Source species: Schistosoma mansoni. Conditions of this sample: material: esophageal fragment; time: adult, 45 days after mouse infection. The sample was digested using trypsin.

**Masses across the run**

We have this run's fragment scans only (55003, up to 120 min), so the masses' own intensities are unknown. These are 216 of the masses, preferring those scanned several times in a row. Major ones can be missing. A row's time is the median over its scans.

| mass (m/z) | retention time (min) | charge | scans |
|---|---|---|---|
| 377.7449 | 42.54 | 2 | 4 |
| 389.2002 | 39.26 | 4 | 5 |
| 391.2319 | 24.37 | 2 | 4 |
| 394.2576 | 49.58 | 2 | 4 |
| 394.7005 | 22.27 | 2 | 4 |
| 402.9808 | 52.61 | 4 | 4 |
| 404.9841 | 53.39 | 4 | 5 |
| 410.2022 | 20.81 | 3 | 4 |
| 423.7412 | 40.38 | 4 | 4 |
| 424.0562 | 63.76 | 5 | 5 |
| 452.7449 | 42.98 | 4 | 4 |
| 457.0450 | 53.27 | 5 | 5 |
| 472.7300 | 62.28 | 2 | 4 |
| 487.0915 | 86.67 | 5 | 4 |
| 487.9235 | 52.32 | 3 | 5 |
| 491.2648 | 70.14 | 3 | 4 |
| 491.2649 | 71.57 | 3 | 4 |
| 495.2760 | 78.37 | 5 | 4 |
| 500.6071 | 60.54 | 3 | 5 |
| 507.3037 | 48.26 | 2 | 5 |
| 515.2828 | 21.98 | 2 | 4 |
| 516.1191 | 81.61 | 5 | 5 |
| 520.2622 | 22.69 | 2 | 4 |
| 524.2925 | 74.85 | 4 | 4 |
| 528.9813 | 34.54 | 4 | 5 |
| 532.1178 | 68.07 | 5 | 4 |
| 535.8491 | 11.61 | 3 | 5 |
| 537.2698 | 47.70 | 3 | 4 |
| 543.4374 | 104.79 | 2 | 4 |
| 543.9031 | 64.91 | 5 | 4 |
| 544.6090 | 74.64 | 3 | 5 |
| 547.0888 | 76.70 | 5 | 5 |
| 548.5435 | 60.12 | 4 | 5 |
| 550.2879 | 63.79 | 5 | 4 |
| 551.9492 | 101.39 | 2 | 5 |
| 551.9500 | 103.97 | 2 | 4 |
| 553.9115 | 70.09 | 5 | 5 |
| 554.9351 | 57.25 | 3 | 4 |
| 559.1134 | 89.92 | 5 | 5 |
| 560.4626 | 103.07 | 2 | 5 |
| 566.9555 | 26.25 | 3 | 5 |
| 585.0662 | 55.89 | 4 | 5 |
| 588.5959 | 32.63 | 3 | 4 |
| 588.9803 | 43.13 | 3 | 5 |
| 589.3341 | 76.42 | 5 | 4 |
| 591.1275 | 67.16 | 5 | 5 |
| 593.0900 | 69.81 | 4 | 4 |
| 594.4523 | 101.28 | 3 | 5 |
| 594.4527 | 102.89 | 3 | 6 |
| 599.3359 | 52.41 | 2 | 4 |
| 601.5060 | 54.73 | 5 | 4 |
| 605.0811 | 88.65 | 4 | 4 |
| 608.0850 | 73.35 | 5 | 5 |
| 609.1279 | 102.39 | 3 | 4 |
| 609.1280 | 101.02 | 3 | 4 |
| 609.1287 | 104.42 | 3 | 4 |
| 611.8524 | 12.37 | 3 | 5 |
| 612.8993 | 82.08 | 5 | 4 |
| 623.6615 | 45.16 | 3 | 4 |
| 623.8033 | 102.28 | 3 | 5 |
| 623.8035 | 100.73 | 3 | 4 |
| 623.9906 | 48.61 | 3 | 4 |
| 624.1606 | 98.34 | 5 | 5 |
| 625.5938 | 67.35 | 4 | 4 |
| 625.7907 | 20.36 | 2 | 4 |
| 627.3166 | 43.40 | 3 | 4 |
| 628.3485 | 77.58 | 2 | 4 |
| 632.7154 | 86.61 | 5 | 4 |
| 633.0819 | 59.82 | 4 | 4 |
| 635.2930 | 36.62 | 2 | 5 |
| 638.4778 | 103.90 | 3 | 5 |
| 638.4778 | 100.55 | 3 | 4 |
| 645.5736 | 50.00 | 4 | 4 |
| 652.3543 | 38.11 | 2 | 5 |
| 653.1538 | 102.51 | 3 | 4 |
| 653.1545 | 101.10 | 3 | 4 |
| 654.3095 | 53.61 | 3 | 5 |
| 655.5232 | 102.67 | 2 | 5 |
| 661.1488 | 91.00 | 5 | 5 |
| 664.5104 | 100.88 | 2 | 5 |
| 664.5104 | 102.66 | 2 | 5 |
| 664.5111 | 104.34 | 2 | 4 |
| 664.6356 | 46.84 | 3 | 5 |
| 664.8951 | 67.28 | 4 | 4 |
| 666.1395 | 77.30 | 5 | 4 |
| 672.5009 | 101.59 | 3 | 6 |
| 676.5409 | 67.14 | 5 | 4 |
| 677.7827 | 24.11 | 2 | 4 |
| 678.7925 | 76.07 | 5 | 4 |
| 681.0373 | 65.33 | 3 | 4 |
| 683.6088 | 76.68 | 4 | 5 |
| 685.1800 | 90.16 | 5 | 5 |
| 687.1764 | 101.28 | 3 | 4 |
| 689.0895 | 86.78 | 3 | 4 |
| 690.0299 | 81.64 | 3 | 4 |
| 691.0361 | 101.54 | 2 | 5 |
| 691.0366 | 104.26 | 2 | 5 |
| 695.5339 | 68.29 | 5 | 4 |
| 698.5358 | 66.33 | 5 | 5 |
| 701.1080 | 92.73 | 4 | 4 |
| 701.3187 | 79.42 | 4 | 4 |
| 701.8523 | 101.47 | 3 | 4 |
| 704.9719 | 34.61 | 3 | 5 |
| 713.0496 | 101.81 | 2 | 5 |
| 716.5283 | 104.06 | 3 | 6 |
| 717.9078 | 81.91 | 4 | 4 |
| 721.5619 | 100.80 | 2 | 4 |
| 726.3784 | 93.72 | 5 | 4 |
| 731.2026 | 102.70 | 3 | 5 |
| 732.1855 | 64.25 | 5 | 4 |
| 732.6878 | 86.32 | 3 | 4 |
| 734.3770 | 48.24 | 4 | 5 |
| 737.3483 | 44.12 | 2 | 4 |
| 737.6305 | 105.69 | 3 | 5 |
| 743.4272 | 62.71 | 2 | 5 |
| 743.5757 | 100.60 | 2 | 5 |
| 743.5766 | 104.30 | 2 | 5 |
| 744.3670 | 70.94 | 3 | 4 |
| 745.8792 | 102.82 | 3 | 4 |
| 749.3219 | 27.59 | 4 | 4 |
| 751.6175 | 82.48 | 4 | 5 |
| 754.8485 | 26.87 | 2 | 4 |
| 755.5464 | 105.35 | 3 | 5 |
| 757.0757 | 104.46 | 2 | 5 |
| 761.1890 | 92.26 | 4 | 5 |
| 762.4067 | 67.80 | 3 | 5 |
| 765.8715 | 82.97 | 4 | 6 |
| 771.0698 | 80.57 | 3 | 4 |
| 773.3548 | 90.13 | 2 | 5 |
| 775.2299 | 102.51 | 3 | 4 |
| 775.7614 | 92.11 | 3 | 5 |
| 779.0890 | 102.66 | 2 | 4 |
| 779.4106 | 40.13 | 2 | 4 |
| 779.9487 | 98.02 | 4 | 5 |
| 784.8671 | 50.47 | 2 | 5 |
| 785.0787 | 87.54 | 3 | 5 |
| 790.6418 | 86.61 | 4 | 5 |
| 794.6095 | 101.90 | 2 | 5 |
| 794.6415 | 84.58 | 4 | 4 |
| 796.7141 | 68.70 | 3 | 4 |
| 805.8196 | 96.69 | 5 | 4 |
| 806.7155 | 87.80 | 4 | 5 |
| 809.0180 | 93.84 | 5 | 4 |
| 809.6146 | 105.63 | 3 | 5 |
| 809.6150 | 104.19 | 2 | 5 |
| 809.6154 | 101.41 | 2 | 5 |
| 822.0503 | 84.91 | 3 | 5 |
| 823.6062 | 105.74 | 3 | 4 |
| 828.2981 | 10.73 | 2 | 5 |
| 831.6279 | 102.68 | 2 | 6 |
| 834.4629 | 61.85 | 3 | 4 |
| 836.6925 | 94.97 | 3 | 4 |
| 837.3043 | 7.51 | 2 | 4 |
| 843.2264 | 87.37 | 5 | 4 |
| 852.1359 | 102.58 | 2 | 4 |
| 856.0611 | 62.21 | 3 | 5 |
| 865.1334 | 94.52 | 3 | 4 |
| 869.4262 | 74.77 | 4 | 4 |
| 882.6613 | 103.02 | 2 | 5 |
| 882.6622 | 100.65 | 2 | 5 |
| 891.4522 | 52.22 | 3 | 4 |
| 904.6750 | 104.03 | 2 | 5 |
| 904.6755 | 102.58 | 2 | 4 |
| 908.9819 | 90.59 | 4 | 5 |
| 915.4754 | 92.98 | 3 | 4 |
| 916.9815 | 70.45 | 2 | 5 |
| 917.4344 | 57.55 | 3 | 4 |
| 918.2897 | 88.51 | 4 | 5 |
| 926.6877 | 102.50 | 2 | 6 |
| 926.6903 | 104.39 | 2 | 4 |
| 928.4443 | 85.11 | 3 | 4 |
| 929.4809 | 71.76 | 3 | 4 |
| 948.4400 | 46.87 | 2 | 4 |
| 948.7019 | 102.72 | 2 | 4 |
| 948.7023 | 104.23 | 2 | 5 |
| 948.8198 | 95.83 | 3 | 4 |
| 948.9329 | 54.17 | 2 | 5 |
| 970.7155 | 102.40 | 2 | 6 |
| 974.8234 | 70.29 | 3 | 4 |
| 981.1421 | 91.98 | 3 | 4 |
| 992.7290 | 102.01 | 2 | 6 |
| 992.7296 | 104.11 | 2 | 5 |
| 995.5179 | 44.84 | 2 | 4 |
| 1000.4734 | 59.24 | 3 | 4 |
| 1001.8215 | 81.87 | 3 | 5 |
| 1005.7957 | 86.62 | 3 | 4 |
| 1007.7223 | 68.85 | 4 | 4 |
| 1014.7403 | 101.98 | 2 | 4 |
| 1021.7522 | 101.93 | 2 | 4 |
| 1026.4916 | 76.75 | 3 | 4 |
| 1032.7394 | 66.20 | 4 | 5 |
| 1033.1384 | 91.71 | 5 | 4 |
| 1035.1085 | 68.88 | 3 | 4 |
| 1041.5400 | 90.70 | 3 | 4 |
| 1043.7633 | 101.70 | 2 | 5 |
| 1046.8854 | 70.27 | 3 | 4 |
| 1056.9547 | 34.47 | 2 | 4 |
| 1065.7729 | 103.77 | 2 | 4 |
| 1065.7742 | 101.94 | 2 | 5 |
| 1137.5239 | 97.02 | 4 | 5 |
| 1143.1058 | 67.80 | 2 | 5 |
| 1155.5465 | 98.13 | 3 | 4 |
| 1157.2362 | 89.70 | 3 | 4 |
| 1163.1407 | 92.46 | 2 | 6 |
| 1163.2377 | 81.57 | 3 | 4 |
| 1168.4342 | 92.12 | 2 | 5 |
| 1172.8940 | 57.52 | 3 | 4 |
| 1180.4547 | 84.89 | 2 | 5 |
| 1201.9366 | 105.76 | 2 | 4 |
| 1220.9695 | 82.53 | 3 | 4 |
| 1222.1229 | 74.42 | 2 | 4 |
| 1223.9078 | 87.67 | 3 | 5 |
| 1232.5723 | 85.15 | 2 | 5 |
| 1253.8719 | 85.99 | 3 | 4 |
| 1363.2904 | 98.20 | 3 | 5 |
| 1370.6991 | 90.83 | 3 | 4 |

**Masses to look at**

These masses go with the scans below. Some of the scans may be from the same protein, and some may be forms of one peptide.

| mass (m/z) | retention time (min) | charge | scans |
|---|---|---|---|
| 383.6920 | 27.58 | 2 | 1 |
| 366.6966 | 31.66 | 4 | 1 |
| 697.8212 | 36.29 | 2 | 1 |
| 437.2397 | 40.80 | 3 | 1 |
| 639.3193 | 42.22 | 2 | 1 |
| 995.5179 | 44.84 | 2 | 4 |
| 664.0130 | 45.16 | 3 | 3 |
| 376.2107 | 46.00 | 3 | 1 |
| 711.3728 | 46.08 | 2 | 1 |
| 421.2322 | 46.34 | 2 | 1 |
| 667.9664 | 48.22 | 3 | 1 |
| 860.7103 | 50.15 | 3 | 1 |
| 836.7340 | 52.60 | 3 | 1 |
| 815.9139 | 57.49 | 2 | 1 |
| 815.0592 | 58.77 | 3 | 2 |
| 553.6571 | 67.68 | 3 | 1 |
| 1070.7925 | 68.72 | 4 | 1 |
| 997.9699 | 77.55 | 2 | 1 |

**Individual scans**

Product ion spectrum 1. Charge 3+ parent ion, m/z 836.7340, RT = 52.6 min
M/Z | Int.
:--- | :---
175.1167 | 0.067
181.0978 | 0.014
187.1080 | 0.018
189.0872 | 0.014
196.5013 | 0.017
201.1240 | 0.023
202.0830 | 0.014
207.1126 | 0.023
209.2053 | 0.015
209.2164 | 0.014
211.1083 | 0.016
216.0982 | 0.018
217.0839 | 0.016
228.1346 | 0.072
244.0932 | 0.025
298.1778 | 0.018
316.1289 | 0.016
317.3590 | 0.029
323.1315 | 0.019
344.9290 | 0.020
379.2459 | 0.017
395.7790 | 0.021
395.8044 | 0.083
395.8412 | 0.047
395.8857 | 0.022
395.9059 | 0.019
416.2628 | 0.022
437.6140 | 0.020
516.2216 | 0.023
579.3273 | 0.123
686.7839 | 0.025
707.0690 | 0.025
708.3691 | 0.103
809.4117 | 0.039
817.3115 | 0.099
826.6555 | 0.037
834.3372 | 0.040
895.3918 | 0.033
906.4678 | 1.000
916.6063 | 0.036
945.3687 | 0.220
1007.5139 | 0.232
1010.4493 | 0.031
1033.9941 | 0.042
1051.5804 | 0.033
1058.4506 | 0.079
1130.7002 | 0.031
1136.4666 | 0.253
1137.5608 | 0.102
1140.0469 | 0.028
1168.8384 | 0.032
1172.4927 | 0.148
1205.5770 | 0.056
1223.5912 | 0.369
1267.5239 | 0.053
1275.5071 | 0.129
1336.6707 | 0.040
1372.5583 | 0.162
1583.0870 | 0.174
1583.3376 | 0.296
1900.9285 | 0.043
Possible identities: {"YDQHSADQLNLSETPTEYLQR": "probable, 90%"}
From: ATP-binding cassette sub-family F member 1 (C4QJ35)
Marked peaks: 175.1167 -> y1, 189.0872 -> internal SE-CO, 201.1240 -> internal LS, 216.0982 -> internal DQ-CO, 217.0839 -> internal SE, 228.1346 -> internal LN, 244.0932 -> internal DQ, 316.1289 -> b5++, 416.2628 -> y3, 579.3273 -> y4, 708.3691 -> y5, 809.4117 -> y6, 817.3115 -> b7, 906.4678 -> y7, 945.3687 -> b8, 1007.5139 -> y8, 1058.4506 -> b9, 1172.4927 -> b10, 1205.5770 -> y10-H2O, 1223.5912 -> y10, 1336.6707 -> y11

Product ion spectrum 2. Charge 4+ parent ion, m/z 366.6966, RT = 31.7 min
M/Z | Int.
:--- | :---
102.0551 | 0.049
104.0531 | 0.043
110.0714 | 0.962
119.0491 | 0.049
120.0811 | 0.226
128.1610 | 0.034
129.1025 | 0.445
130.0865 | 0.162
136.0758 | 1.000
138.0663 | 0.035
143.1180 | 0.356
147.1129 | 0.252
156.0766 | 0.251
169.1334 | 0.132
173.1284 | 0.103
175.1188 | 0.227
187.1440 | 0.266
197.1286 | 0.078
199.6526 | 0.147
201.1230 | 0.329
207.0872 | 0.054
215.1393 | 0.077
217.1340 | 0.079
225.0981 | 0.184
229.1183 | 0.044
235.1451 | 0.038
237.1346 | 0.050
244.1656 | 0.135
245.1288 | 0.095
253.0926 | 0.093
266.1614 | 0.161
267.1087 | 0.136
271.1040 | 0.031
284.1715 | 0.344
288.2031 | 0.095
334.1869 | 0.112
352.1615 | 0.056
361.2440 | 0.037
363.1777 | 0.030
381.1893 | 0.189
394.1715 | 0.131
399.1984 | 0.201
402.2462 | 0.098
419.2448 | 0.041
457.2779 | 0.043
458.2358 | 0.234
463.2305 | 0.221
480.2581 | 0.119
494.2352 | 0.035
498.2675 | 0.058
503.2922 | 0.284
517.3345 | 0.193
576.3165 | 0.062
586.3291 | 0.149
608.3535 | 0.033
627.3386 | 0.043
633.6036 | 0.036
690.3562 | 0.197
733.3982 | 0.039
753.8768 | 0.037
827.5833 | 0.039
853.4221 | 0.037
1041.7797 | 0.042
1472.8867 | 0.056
Possible identities: no confident match

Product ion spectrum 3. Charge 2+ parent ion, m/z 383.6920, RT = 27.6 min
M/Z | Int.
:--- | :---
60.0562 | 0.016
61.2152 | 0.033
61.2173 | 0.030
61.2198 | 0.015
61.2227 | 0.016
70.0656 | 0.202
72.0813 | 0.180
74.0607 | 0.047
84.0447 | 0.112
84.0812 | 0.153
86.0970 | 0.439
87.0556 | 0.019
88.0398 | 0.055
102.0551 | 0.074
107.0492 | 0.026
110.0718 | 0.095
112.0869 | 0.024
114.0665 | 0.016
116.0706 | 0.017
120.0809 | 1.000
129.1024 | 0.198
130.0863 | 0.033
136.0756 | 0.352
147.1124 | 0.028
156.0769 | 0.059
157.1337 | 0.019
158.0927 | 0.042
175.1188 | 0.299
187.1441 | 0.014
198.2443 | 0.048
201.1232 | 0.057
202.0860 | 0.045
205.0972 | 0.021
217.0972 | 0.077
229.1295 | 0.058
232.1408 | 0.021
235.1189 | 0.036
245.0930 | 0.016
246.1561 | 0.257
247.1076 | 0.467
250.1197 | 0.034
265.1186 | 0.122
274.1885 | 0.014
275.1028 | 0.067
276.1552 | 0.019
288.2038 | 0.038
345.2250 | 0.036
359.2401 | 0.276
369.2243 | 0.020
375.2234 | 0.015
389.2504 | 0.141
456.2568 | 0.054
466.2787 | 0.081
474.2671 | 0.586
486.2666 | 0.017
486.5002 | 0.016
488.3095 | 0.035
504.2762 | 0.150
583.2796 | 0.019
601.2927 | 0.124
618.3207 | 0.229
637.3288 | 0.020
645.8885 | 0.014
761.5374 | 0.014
Possible identities: no peptide assigned

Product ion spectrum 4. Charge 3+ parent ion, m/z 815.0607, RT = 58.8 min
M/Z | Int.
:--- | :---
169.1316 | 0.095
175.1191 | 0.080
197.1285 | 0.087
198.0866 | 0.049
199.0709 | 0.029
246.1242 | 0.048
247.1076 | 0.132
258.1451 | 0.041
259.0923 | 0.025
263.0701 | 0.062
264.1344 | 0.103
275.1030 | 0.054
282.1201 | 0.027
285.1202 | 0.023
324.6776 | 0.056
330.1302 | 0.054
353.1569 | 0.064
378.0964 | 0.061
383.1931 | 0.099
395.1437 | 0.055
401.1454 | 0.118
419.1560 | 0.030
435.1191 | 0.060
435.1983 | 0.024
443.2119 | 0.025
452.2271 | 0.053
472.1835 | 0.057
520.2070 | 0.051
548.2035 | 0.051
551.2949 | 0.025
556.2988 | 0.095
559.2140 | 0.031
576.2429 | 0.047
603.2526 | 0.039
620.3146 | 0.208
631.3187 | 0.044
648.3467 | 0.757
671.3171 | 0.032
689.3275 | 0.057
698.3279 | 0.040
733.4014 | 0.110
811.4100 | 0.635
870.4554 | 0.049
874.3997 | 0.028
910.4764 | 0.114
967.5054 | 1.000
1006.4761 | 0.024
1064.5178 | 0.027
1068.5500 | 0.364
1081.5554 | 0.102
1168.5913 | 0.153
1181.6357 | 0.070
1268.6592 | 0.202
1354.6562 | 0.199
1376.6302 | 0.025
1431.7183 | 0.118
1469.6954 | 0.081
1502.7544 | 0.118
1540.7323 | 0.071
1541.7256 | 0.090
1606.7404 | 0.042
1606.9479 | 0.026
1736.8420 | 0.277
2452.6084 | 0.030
Possible identities: {"QYGSASIPVADWSNPHITTGWR": "probable, 90%"}
From: Protein-serine/threonine kinase (A0A3Q0KH84)
Marked peaks: 175.1191 -> y1, 197.1285 -> internal PV, 264.1344 -> a2, 275.1030 -> b2-NH3, 383.1931 -> internal PVAD, 419.1560 -> b4-NH3, 576.2429 -> b6-H2O, 620.3146 -> y5, 689.3275 -> b7-H2O, 733.4014 -> y6, 870.4554 -> y7, 967.5054 -> y8, 1064.5178 -> y9-NH3, 1081.5554 -> y9, 1168.5913 -> y10, 1354.6562 -> y11, 1469.6954 -> y12, 1540.7323 -> y13, 1541.7256 -> y13 isotope, 1736.8420 -> y15
Likely also present: M[+15.9949]DNGLIGSHAYSLTGVYPVNYR/3 at m/z 815.06, with 263.0701 -> b2, 452.2271 -> y3, 551.2949 -> y4, 648.3467 -> y5, 811.4100 -> y6, 910.4764 -> y7, 1068.5500 -> y9, 1181.6357 -> y10, 1268.6592 -> y11

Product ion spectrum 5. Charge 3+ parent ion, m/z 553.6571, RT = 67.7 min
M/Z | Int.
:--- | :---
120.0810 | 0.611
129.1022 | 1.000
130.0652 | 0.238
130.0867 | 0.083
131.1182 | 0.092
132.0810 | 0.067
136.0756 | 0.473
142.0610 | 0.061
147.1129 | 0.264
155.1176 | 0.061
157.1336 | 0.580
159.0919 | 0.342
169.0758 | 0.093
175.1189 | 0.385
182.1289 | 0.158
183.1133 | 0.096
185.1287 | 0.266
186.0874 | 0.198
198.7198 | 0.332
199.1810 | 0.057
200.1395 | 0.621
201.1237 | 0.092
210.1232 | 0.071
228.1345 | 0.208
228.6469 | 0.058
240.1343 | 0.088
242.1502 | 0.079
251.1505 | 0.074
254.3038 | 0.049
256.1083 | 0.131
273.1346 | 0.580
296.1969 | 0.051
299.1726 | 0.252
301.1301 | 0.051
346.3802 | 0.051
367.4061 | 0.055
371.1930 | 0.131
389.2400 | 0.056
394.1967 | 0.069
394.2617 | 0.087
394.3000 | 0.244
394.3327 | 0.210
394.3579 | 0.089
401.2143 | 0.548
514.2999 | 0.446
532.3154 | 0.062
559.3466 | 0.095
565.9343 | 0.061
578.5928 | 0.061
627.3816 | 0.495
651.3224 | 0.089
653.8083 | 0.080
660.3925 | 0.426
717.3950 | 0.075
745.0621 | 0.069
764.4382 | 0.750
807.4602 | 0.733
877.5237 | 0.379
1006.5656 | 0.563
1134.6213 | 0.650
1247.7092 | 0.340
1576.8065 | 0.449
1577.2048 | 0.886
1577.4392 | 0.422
Possible identities: {"LANILQEIHLLPER": "confident, 99%"}
From: Protein-serine/threonine kinase (A0A3Q0KH84)
Marked peaks: 157.1336 -> a2, 175.1189 -> y1, 185.1287 -> b2, 299.1726 -> b3, 371.1930 -> internal LQE, 401.2143 -> y3, 514.2999 -> y4, 627.3816 -> y5, 764.4382 -> y6, 877.5237 -> y7, 1006.5656 -> y8, 1134.6213 -> y9, 1247.7092 -> y10
Likely also present: NWFTGLLEK/2 at m/z 554.30, with 147.1129 -> y1, 301.1301 -> b2, 389.2400 -> y3, 559.3466 -> y5, 660.3925 -> y6, 807.4602 -> y7

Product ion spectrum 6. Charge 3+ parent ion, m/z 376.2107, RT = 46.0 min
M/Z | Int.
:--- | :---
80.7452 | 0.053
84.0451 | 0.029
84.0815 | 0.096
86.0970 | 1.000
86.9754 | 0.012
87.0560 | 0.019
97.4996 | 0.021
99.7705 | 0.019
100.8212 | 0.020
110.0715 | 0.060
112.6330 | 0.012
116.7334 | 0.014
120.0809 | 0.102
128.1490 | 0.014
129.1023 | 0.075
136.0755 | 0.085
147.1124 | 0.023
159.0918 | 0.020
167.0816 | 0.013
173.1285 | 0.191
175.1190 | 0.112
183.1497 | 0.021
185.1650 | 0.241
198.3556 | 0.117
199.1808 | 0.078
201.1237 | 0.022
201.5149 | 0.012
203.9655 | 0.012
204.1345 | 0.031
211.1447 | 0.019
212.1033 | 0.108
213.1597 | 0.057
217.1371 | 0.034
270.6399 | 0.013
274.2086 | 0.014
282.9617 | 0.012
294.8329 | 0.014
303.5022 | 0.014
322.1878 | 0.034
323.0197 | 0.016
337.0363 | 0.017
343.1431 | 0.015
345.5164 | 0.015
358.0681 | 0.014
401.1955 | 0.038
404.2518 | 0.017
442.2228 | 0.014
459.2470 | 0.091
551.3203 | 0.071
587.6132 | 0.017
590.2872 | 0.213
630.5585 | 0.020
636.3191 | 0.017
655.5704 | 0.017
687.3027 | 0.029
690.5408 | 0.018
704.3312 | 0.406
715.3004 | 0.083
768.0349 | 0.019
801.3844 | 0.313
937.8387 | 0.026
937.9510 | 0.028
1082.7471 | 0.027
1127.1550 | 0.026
Possible identities: {"VILPNMHFR": "confident, 99%"}
From: Exportin-2 (A0A3Q0KLC3)
Marked peaks: 86.0970 -> immonium L/I, 87.0560 -> immonium N, 110.0715 -> immonium H, 120.0809 -> immonium F, 175.1190 -> y1, 183.1497 -> internal LP-CO, 185.1650 -> a2, 211.1447 -> internal LP, 212.1033 -> internal PN, 213.1597 -> b2, 322.1878 -> y2, 343.1431 -> internal PNM, 401.1955 -> y6++, 442.2228 -> y3-NH3, 459.2470 -> y3, 590.2872 -> y4, 687.3027 -> y5-NH3, 704.3312 -> y5, 801.3844 -> y6

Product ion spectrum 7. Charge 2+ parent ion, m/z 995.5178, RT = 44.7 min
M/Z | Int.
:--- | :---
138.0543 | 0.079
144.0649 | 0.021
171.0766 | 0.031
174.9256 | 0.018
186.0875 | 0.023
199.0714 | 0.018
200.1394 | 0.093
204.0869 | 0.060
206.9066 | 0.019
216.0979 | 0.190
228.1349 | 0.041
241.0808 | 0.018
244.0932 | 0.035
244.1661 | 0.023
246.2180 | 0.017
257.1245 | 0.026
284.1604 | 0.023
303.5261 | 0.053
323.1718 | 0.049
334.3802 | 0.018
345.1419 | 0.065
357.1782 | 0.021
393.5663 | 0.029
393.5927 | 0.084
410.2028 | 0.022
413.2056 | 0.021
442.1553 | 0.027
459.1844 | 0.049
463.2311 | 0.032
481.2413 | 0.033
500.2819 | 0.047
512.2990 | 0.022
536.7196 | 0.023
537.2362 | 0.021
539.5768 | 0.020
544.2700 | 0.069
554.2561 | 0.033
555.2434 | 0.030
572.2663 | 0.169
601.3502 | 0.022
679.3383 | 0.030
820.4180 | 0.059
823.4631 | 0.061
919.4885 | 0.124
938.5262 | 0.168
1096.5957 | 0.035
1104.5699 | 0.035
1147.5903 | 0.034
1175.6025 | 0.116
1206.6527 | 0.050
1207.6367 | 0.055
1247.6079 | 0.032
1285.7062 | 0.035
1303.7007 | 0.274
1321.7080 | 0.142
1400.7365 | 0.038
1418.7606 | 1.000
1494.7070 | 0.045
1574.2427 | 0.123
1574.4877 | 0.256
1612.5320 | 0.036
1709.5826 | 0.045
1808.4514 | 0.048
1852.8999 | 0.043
Possible identities: {"SQENLPPQSAPELVGQAKP": "confident, 99%"}
From: Putative elongin B (A0A5K4EHA3)
Marked peaks: 186.0875 -> internal GQ, 199.0714 -> b2-NH3, 200.1394 -> internal AK, 216.0979 -> b2, 228.1349 -> internal NL, 244.0932 -> internal EN, 244.1661 -> y2, 257.1245 -> internal GQA, 323.1718 -> internal PPQ, 345.1419 -> b3, 357.1782 -> internal ENL, 410.2028 -> internal PPQS, 442.1553 -> b4-NH3, 459.1844 -> b4, 481.2413 -> internal PPQSA, 500.2819 -> y5, 544.2700 -> a5, 554.2561 -> b5-H2O, 555.2434 -> b5-NH3, 572.2663 -> b5, 938.5262 -> y9, 1096.5957 -> y11, 1206.6527 -> y12-H2O, 1207.6367 -> y12-NH3, 1303.7007 -> y13-H2O, 1321.7080 -> y13, 1400.7365 -> y14-H2O, 1418.7606 -> y14

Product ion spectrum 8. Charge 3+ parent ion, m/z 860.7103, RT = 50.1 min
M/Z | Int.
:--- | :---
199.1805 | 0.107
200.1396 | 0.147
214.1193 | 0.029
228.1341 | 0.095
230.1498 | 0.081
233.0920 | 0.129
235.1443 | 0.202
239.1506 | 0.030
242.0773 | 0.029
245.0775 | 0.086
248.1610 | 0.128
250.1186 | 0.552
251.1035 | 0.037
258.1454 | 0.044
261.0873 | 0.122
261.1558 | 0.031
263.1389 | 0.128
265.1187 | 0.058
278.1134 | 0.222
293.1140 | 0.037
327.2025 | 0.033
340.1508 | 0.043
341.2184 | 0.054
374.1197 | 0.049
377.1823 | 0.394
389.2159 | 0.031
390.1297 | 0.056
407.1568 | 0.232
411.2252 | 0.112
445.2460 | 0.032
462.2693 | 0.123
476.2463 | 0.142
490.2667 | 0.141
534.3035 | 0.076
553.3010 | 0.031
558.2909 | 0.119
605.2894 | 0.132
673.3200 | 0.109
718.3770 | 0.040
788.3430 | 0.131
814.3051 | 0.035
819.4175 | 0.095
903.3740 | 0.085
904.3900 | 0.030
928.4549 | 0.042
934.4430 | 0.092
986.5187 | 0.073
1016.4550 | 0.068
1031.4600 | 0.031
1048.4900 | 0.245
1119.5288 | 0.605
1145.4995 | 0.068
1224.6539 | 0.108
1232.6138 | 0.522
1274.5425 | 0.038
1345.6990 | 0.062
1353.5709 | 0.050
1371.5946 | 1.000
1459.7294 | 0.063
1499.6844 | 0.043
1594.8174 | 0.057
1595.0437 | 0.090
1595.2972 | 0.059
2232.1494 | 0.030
Possible identities: {"NYELDEESTKPEEIDDDFYTK": "confident, 99%"}
From: ATP-binding cassette sub-family F member 1 (C4QJ35)
Marked peaks: 230.1498 -> y2-H2O, 245.0775 -> internal DE, 248.1610 -> y2, 250.1186 -> a2, 261.0873 -> b2-NH3, 265.1187 -> internal YT, 278.1134 -> b2, 293.1140 -> internal YE, 327.2025 -> internal TKP, 374.1197 -> internal DEE, 390.1297 -> b3-NH3, 407.1568 -> b3, 411.2252 -> y3, 558.2909 -> y4, 673.3200 -> y5, 788.3430 -> y6, 903.3740 -> y7, 1016.4550 -> y8, 1145.4995 -> y9, 1274.5425 -> y10, 1353.5709 -> y11-H2O, 1371.5946 -> y11, 1499.6844 -> y12

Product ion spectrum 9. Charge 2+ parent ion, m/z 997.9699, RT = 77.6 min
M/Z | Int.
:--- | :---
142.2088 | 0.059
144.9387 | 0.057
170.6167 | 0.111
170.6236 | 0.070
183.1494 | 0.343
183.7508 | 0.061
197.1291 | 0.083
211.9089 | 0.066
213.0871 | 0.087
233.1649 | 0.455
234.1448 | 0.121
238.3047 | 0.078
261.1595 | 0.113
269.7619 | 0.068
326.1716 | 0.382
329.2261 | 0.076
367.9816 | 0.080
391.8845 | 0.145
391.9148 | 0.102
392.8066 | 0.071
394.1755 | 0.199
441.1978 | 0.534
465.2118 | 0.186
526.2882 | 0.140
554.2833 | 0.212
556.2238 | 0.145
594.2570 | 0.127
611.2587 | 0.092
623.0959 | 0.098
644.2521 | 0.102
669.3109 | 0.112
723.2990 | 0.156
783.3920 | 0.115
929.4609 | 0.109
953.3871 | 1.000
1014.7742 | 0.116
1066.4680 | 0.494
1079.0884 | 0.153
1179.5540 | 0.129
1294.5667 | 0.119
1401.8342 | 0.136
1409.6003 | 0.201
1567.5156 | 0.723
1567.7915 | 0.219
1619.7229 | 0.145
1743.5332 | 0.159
Possible identities: {"FLDPLDDLITEEEAC[+57.0215]SK": "confident, 99%"}
From: Putative arsenite-resistance protein 2 (A0A3Q0KRJ7)
Marked peaks: 213.0871 -> internal DP, 233.1649 -> a2, 234.1448 -> y2, 261.1595 -> b2, 326.1716 -> internal LDP, 394.1755 -> y3, 441.1978 -> internal DPLD, 465.2118 -> y4, 554.2833 -> internal PLDDL, 594.2570 -> y5, 723.2990 -> y6, 929.4609 -> b8, 953.3871 -> y8, 1066.4680 -> y9, 1179.5540 -> y10, 1409.6003 -> y12

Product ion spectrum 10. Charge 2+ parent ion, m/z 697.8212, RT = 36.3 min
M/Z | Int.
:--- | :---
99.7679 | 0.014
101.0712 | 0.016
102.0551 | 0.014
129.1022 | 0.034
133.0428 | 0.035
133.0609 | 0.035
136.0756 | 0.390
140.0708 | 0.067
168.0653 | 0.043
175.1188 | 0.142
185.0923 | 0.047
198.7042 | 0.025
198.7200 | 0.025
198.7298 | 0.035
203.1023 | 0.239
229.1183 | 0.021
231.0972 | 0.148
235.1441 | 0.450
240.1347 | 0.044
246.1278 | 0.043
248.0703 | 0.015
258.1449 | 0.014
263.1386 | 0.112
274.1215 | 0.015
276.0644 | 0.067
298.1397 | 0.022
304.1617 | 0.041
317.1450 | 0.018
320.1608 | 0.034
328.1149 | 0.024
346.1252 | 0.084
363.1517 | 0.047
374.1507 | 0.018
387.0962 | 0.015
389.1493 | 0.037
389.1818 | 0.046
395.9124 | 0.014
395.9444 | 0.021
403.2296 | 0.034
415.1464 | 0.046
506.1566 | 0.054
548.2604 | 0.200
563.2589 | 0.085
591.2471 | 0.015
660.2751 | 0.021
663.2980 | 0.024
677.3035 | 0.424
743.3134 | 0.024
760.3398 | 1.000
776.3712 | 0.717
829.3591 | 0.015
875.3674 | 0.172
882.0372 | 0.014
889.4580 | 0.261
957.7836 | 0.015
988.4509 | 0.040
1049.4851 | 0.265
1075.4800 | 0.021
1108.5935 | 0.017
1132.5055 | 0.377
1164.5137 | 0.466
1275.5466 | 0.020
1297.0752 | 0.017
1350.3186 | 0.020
Possible identities: {"YVGSIDPDC[+57.0215]NVR": "confident, 99%"}
From: Protein-serine/threonine kinase (A0A3Q0KH84)
Marked peaks: 133.0428 -> immonium C(cam), 136.0756 -> immonium Y, 175.1188 -> y1, 229.1183 -> internal ID, 235.1441 -> a2, 240.1347 -> internal GSI-H2O, 248.0703 -> internal DC[+57.0215]-CO, 258.1449 -> internal GSI, 263.1386 -> b2, 276.0644 -> internal DC[+57.0215], 320.1608 -> b3, 328.1149 -> internal DPD, 374.1507 -> internal C[+57.0215]NV, 389.1818 -> b4-H2O, 548.2604 -> y4, 743.3134 -> y6-NH3, 760.3398 -> y6, 875.3674 -> y7, 988.4509 -> y8, 1075.4800 -> y9, 1132.5055 -> y10

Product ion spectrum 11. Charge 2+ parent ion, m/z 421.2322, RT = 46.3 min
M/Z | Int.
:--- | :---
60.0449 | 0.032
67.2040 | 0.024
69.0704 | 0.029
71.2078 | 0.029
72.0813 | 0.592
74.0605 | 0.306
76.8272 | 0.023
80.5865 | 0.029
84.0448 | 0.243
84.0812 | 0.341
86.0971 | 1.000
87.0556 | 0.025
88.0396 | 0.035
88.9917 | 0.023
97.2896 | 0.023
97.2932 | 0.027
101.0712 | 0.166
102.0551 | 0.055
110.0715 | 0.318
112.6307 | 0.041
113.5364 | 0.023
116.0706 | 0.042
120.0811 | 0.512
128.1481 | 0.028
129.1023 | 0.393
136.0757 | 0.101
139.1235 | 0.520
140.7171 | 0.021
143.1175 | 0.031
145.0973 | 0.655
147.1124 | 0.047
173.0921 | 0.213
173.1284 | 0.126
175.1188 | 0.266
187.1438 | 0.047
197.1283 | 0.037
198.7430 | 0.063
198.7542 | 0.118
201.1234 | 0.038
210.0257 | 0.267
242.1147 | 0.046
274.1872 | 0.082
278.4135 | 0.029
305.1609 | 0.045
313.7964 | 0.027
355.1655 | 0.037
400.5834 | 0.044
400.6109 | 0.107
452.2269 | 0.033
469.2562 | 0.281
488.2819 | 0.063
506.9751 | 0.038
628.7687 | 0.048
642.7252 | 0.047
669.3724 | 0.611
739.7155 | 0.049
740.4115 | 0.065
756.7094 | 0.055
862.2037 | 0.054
Possible identities: {"TASIFFR": "probable, 95%"}
From: Putative arsenite-resistance protein 2 (A0A3Q0KRJ7)
Marked peaks: 60.0449 -> immonium S, 74.0605 -> a1, 86.0971 -> immonium L/I, 120.0811 -> immonium F, 145.0973 -> a2, 173.0921 -> b2, 173.1284 -> internal SI-CO, 175.1188 -> y1, 201.1234 -> internal SI, 242.1147 -> b3-H2O, 305.1609 -> y2-NH3, 452.2269 -> y3-NH3, 469.2562 -> y3, 669.3724 -> y5, 740.4115 -> y6

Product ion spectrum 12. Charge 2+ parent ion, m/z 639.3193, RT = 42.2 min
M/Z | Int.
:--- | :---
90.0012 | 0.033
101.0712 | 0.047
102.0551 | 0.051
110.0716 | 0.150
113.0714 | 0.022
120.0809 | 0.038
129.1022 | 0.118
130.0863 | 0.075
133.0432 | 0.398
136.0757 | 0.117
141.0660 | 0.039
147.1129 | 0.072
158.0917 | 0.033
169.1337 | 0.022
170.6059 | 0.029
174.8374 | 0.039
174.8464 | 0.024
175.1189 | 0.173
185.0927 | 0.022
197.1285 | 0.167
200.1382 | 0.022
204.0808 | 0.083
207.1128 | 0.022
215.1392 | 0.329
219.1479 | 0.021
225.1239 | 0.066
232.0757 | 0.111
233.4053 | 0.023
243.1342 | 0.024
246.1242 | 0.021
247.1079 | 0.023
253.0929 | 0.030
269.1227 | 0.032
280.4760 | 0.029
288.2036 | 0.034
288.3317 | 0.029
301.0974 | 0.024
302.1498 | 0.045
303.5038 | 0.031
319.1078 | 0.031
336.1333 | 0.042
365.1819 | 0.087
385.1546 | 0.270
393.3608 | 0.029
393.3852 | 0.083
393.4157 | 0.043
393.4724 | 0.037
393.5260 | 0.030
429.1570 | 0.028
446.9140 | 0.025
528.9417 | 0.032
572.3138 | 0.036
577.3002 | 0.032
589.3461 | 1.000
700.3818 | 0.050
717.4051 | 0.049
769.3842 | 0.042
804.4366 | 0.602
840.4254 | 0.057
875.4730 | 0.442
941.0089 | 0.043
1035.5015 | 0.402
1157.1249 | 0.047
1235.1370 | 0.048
Possible identities: {"ELC[+57.0215]ASQPGFIR": "confident, 99%"}
From: Putative arsenite-resistance protein 2 (A0A3Q0KRJ7)
Marked peaks: 101.0712 -> immonium Q, 102.0551 -> a1, 120.0809 -> immonium F, 133.0432 -> immonium C(cam), 158.0917 -> y1-NH3, 175.1189 -> y1, 204.0808 -> internal C[+57.0215]A-CO, 215.1392 -> a2, 225.1239 -> b2-H2O, 232.0757 -> internal C[+57.0215]A, 243.1342 -> b2, 288.2036 -> y2, 301.0974 -> internal C[+57.0215]AS-H2O, 302.1498 -> internal PGF, 319.1078 -> internal C[+57.0215]AS, 385.1546 -> b3-H2O, 572.3138 -> y5-NH3, 589.3461 -> y5, 700.3818 -> y6-NH3, 717.4051 -> y6, 804.4366 -> y7, 875.4730 -> y8, 1035.5015 -> y9

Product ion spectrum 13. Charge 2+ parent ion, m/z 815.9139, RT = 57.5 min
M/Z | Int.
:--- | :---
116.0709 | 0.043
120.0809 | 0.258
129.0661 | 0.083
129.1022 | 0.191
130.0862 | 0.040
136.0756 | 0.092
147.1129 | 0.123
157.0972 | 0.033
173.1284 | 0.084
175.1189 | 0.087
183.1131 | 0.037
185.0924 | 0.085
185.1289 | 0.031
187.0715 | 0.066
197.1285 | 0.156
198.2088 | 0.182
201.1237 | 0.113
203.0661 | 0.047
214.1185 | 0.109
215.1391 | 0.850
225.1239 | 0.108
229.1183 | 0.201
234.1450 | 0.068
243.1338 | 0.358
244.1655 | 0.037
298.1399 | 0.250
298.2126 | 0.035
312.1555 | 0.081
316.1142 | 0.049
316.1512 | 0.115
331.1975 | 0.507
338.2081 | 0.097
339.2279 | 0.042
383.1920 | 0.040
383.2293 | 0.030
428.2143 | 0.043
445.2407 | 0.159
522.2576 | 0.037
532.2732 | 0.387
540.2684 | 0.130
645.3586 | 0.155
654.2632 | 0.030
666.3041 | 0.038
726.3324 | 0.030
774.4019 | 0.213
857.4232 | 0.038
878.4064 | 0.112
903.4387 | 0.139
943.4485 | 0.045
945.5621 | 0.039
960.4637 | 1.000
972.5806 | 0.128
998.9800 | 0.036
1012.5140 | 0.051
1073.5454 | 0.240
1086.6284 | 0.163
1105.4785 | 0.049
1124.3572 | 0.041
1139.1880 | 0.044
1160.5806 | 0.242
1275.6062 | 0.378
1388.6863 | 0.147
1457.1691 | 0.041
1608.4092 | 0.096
Possible identities: {"EILDSLGEEISNPSK": "confident, 99%"}
From: ATP-binding cassette sub-family F member 1 (C4QJ35)
Marked peaks: 129.1022 -> y1-H2O, 130.0862 -> y1-NH3, 147.1129 -> y1, 157.0972 -> internal PS-CO, 173.1284 -> internal SL-CO, 183.1131 -> internal SL-H2O, 185.0924 -> internal PS, 187.0715 -> internal GE, 201.1237 -> internal SL, 203.0661 -> internal DS, 215.1391 -> a2, 225.1239 -> b2-H2O, 229.1183 -> internal LD, 234.1450 -> y2, 243.1338 -> b2, 298.1399 -> internal LDS-H2O, 316.1142 -> internal GEE, 316.1512 -> internal LDS, 331.1975 -> y3, 338.2081 -> b3-H2O, 428.2143 -> y4-NH3, 445.2407 -> y4, 532.2732 -> y5, 540.2684 -> b5-H2O, 645.3586 -> y6, 774.4019 -> y7, 857.4232 -> b8, 903.4387 -> y8, 960.4637 -> y9, 1073.5454 -> y10, 1160.5806 -> y11, 1275.6062 -> y12, 1388.6863 -> y13

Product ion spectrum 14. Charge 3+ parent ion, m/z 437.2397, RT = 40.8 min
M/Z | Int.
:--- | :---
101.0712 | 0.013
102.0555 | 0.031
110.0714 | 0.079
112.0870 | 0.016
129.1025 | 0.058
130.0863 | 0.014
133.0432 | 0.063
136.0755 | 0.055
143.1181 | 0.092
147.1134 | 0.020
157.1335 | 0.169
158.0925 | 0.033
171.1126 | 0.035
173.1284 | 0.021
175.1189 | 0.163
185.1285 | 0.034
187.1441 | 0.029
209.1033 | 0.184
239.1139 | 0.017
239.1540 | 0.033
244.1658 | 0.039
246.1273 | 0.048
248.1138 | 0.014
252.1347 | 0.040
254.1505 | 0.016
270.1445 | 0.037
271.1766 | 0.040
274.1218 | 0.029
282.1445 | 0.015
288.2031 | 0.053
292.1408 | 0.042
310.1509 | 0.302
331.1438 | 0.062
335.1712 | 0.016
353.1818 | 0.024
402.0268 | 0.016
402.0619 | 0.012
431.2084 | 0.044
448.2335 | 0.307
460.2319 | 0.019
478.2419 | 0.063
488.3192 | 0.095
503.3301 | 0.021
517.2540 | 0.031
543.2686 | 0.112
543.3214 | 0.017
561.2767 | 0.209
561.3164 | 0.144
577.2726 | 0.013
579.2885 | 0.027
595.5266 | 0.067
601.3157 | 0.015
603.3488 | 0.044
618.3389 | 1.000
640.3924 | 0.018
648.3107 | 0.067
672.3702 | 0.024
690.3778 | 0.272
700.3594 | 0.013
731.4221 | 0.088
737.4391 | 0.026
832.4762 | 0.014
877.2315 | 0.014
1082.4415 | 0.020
Possible identities: {"AHTPATLGLC[+57.0215]LR": "confident, 99%"}
From: Putative elongin B (A0A5K4EHA3)
Marked peaks: 110.0714 -> immonium H, 112.0870 -> immonium R-NH3, 133.0432 -> immonium C(cam), 143.1181 -> internal LG-CO, 158.0925 -> y1-NH3, 171.1126 -> internal LG, 175.1189 -> y1, 209.1033 -> b2, 239.1139 -> internal HT, 246.1273 -> internal LC[+57.0215]-CO, 252.1347 -> internal TPA-H2O, 270.1445 -> internal TPA, 271.1766 -> y2-NH3, 274.1218 -> internal LC[+57.0215], 288.2031 -> y2, 292.1408 -> b3-H2O, 310.1509 -> b3, 331.1438 -> internal GLC[+57.0215], 431.2084 -> y3-NH3, 448.2335 -> y3, 460.2319 -> b5-H2O, 478.2419 -> b5, 561.2767 -> b6-H2O, 561.3164 -> y4, 579.2885 -> b6, 601.3157 -> y5-NH3, 618.3389 -> y5, 731.4221 -> y6, 832.4762 -> y7

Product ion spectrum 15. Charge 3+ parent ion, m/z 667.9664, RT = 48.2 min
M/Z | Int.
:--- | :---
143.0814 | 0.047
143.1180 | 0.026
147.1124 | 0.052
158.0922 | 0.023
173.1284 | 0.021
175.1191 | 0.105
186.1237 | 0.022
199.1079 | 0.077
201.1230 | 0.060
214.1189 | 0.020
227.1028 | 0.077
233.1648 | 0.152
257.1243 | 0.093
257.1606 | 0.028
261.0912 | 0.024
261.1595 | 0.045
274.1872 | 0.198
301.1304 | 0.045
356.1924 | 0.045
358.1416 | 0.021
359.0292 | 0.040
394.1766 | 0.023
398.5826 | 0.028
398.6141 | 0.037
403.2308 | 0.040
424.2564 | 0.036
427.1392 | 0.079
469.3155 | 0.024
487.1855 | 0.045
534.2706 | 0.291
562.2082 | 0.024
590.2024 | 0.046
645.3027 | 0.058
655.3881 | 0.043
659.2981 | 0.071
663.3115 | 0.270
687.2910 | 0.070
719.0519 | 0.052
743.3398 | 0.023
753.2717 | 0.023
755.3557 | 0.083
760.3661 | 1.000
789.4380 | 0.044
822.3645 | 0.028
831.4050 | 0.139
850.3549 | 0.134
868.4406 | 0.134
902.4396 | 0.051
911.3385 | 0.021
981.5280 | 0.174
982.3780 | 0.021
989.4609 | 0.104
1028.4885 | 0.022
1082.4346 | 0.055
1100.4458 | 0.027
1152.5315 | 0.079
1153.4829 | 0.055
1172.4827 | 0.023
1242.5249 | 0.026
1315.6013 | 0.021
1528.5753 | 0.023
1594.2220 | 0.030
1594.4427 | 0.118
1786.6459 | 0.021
Possible identities: {"FLC[+57.0215]EHYYSAAPEMEVR": "confident, 99%"}
From: Protein-serine/threonine kinase (A0A3Q0KH84)
Marked peaks: 143.0814 -> internal AA, 158.0922 -> y1-NH3, 175.1191 -> y1, 199.1079 -> internal PE-CO, 227.1028 -> internal PE, 233.1648 -> a2, 257.1606 -> y2-NH3, 261.0912 -> internal EM, 261.1595 -> b2, 274.1872 -> y2, 301.1304 -> internal HY, 358.1416 -> internal PEM, 403.2308 -> y3, 427.1392 -> internal C[+57.0215]EH, 487.1855 -> internal PEME, 534.2706 -> y4, 590.2024 -> internal C[+57.0215]EHY, 645.3027 -> y5-H2O, 659.2981 -> a5, 663.3115 -> y5, 687.2910 -> b5, 743.3398 -> y6-NH3, 760.3661 -> y6, 822.3645 -> a6, 831.4050 -> y7, 850.3549 -> b6, 902.4396 -> y8, 1082.4346 -> b8-H2O, 1100.4458 -> b8, 1152.5315 -> y10, 1153.4829 -> b9-H2O, 1242.5249 -> b10, 1315.6013 -> y11

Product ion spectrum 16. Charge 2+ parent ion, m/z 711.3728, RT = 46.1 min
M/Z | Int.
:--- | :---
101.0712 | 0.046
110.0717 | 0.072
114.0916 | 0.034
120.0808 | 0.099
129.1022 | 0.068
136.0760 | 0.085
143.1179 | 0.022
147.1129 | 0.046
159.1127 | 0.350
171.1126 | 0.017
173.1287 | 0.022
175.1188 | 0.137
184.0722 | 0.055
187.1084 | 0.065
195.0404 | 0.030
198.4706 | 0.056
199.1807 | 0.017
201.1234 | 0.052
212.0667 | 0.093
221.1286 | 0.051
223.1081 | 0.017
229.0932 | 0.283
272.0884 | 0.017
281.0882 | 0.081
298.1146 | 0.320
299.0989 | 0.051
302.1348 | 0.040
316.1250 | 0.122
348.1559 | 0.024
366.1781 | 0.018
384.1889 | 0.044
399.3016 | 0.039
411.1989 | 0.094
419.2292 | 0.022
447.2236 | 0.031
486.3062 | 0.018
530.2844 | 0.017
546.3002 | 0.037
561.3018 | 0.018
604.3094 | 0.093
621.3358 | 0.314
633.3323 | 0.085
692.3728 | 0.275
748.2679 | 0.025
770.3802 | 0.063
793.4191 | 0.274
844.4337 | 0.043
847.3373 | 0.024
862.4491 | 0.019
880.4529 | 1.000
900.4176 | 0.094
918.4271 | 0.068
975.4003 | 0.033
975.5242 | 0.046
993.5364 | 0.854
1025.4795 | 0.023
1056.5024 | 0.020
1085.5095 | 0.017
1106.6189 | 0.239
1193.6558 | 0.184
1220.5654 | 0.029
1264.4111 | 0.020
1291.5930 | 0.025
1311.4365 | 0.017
Possible identities: {"NNSLLSTAPSYVR": "confident, 99%"}
From: Putative arsenite-resistance protein 2 (A0A3Q0KRJ7)
Marked peaks: 136.0760 -> immonium Y, 173.1287 -> internal SL-CO, 175.1188 -> y1, 201.1234 -> internal SL, 212.0667 -> b2-NH3, 229.0932 -> b2, 298.1146 -> b3-H2O, 299.0989 -> b3-NH3, 316.1250 -> b3, 348.1559 -> internal PSY, 411.1989 -> b4-H2O, 447.2236 -> internal PSYV, 604.3094 -> y5-NH3, 621.3358 -> y5, 692.3728 -> y6, 793.4191 -> y7, 862.4491 -> y8-H2O, 880.4529 -> y8, 975.5242 -> y9-H2O, 993.5364 -> y9, 1106.6189 -> y10, 1193.6558 -> y11

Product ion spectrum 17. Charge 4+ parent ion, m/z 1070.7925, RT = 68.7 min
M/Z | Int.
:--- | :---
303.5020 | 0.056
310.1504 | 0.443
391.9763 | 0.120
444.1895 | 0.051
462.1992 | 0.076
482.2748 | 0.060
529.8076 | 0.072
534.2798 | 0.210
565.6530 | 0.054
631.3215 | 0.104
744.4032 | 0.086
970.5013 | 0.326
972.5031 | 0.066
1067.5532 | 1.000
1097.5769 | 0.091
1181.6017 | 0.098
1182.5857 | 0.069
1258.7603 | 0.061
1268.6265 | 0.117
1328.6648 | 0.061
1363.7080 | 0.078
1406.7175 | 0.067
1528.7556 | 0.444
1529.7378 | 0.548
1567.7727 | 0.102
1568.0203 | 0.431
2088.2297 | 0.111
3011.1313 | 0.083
Possible identities: {"AHTPATLGLC[+57.0215]LRDPATEKFETLDITPYSNPPELPEVMR": "probable, 90%"}
From: Putative elongin B (A0A5K4EHA3)
Marked peaks: 310.1504 -> b3, 462.1992 -> internal PYSN, 482.2748 -> internal LRDP, 631.3215 -> y5, 744.4032 -> y6, 970.5013 -> y8, 1067.5532 -> y9, 1181.6017 -> y10, 1268.6265 -> y11, 1406.7175 -> b13, 1528.7556 -> y13

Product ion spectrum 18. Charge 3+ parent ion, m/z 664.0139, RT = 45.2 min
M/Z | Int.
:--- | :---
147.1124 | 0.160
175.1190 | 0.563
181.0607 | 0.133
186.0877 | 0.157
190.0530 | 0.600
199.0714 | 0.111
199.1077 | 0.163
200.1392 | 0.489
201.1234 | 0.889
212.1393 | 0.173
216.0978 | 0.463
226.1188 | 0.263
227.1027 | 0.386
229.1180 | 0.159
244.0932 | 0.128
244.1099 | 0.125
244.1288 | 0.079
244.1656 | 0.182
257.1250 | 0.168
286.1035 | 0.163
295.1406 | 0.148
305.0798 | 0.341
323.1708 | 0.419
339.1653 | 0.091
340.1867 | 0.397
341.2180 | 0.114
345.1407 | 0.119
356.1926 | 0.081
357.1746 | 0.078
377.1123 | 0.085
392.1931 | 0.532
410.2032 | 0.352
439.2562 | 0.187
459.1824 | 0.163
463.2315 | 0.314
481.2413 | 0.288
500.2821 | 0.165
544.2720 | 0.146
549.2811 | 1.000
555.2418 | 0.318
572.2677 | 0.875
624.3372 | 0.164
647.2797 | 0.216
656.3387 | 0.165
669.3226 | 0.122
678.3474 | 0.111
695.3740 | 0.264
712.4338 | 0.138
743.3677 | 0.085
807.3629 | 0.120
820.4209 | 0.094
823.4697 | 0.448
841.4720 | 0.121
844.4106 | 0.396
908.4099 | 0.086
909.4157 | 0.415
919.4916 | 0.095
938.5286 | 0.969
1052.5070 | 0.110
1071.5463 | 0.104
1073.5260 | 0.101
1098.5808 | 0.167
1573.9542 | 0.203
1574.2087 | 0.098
Same neutral mass as scan 7, in a different charge state and at about the same time. Shared peaks include that scan's b2, b3, b4, b5, y2, y5 and y9.
Possible identities: {"SQENLPPQSAPELVGQAKP": "confident, 99%"}
From: Putative elongin B (A0A5K4EHA3)
Marked peaks: 199.0714 -> b2-NH3, 216.0978 -> b2, 244.1656 -> y2, 257.1250 -> internal GQA, 323.1708 -> internal PPQ, 339.1653 -> internal ENL-H2O, 340.1867 -> internal PEL, 345.1407 -> b3, 356.1926 -> internal VGQA, 357.1746 -> internal ENL, 410.2032 -> internal PPQS, 439.2562 -> internal PELV, 459.1824 -> b4, 481.2413 -> internal PPQSA, 500.2821 -> y5, 544.2720 -> a5, 555.2418 -> b5-NH3, 572.2677 -> b5, 624.3372 -> internal PELVGQ, 669.3226 -> b6, 712.4338 -> y7, 823.4697 -> y8-H2O, 841.4720 -> y8, 938.5286 -> y9, 1052.5070 -> b10

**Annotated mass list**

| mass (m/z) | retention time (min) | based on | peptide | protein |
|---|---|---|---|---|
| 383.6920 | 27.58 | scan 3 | unknown | - |
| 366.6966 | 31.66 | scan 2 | unknown | - |
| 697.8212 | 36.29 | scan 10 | YVGSIDPDC[+57.0215]NVR | Protein-serine/threonine kinase (A0A3Q0KH84) |
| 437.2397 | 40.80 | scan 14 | AHTPATLGLC[+57.0215]LR | Putative elongin B (A0A5K4EHA3) |
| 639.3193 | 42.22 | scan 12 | ELC[+57.0215]ASQPGFIR | Putative arsenite-resistance protein 2 (A0A3Q0KRJ7) |
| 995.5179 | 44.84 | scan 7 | SQENLPPQSAPELVGQAKP | Putative elongin B (A0A5K4EHA3) |
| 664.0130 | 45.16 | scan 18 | SQENLPPQSAPELVGQAKP | Putative elongin B (A0A5K4EHA3) |
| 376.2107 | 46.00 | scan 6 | VILPNMHFR | Exportin-2 (A0A3Q0KLC3) |
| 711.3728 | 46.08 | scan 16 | NNSLLSTAPSYVR | Putative arsenite-resistance protein 2 (A0A3Q0KRJ7) |
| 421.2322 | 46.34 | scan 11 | TASIFFR | Putative arsenite-resistance protein 2 (A0A3Q0KRJ7) |
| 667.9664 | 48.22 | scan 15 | FLC[+57.0215]EHYYSAAPEMEVR | Protein-serine/threonine kinase (A0A3Q0KH84) |
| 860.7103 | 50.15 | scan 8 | NYELDEESTKPEEIDDDFYTK | ATP-binding cassette sub-family F member 1 (C4QJ35) |
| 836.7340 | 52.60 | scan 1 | YDQHSADQLNLSETPTEYLQR | ATP-binding cassette sub-family F member 1 (C4QJ35) |
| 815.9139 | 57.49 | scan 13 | EILDSLGEEISNPSK | ATP-binding cassette sub-family F member 1 (C4QJ35) |
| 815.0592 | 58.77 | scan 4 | QYGSASIPVADWSNPHITTGWR | Protein-serine/threonine kinase (A0A3Q0KH84) |
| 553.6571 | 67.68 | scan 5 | LANILQEIHLLPER | Protein-serine/threonine kinase (A0A3Q0KH84) |
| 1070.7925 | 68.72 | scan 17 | AHTPATLGLC[+57.0215]LRDPATEKFETLDITPYSNPPELPEVMR | Putative elongin B (A0A5K4EHA3) |
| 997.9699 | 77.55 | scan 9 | FLDPLDDLITEEEAC[+57.0215]SK | Putative arsenite-resistance protein 2 (A0A3Q0KRJ7) |

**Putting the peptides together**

- Scans 1, 8 and 13: 3 peptides of ATP-binding cassette sub-family F member 1 (C4QJ35). These scans cover residues 207-227, 838-858 and 975-989 of its 998 residues.
- Scans 4, 5, 10 and 15: 4 peptides of Protein-serine/threonine kinase (A0A3Q0KH84). These scans cover residues 58-71, 182-193, 205-220 and 389-410 of its 412 residues.
- Scans 7, 14, 17 and 18: 3 peptides of Putative elongin B (A0A5K4EHA3). These scans cover residues 69-125 of its 125 residues.
- Scans 9, 11, 12 and 16: 4 peptides of Putative arsenite-resistance protein 2 (A0A3Q0KRJ7). These scans cover residues 115-131, 424-430, 443-453 and 865-877 of its 1003 residues.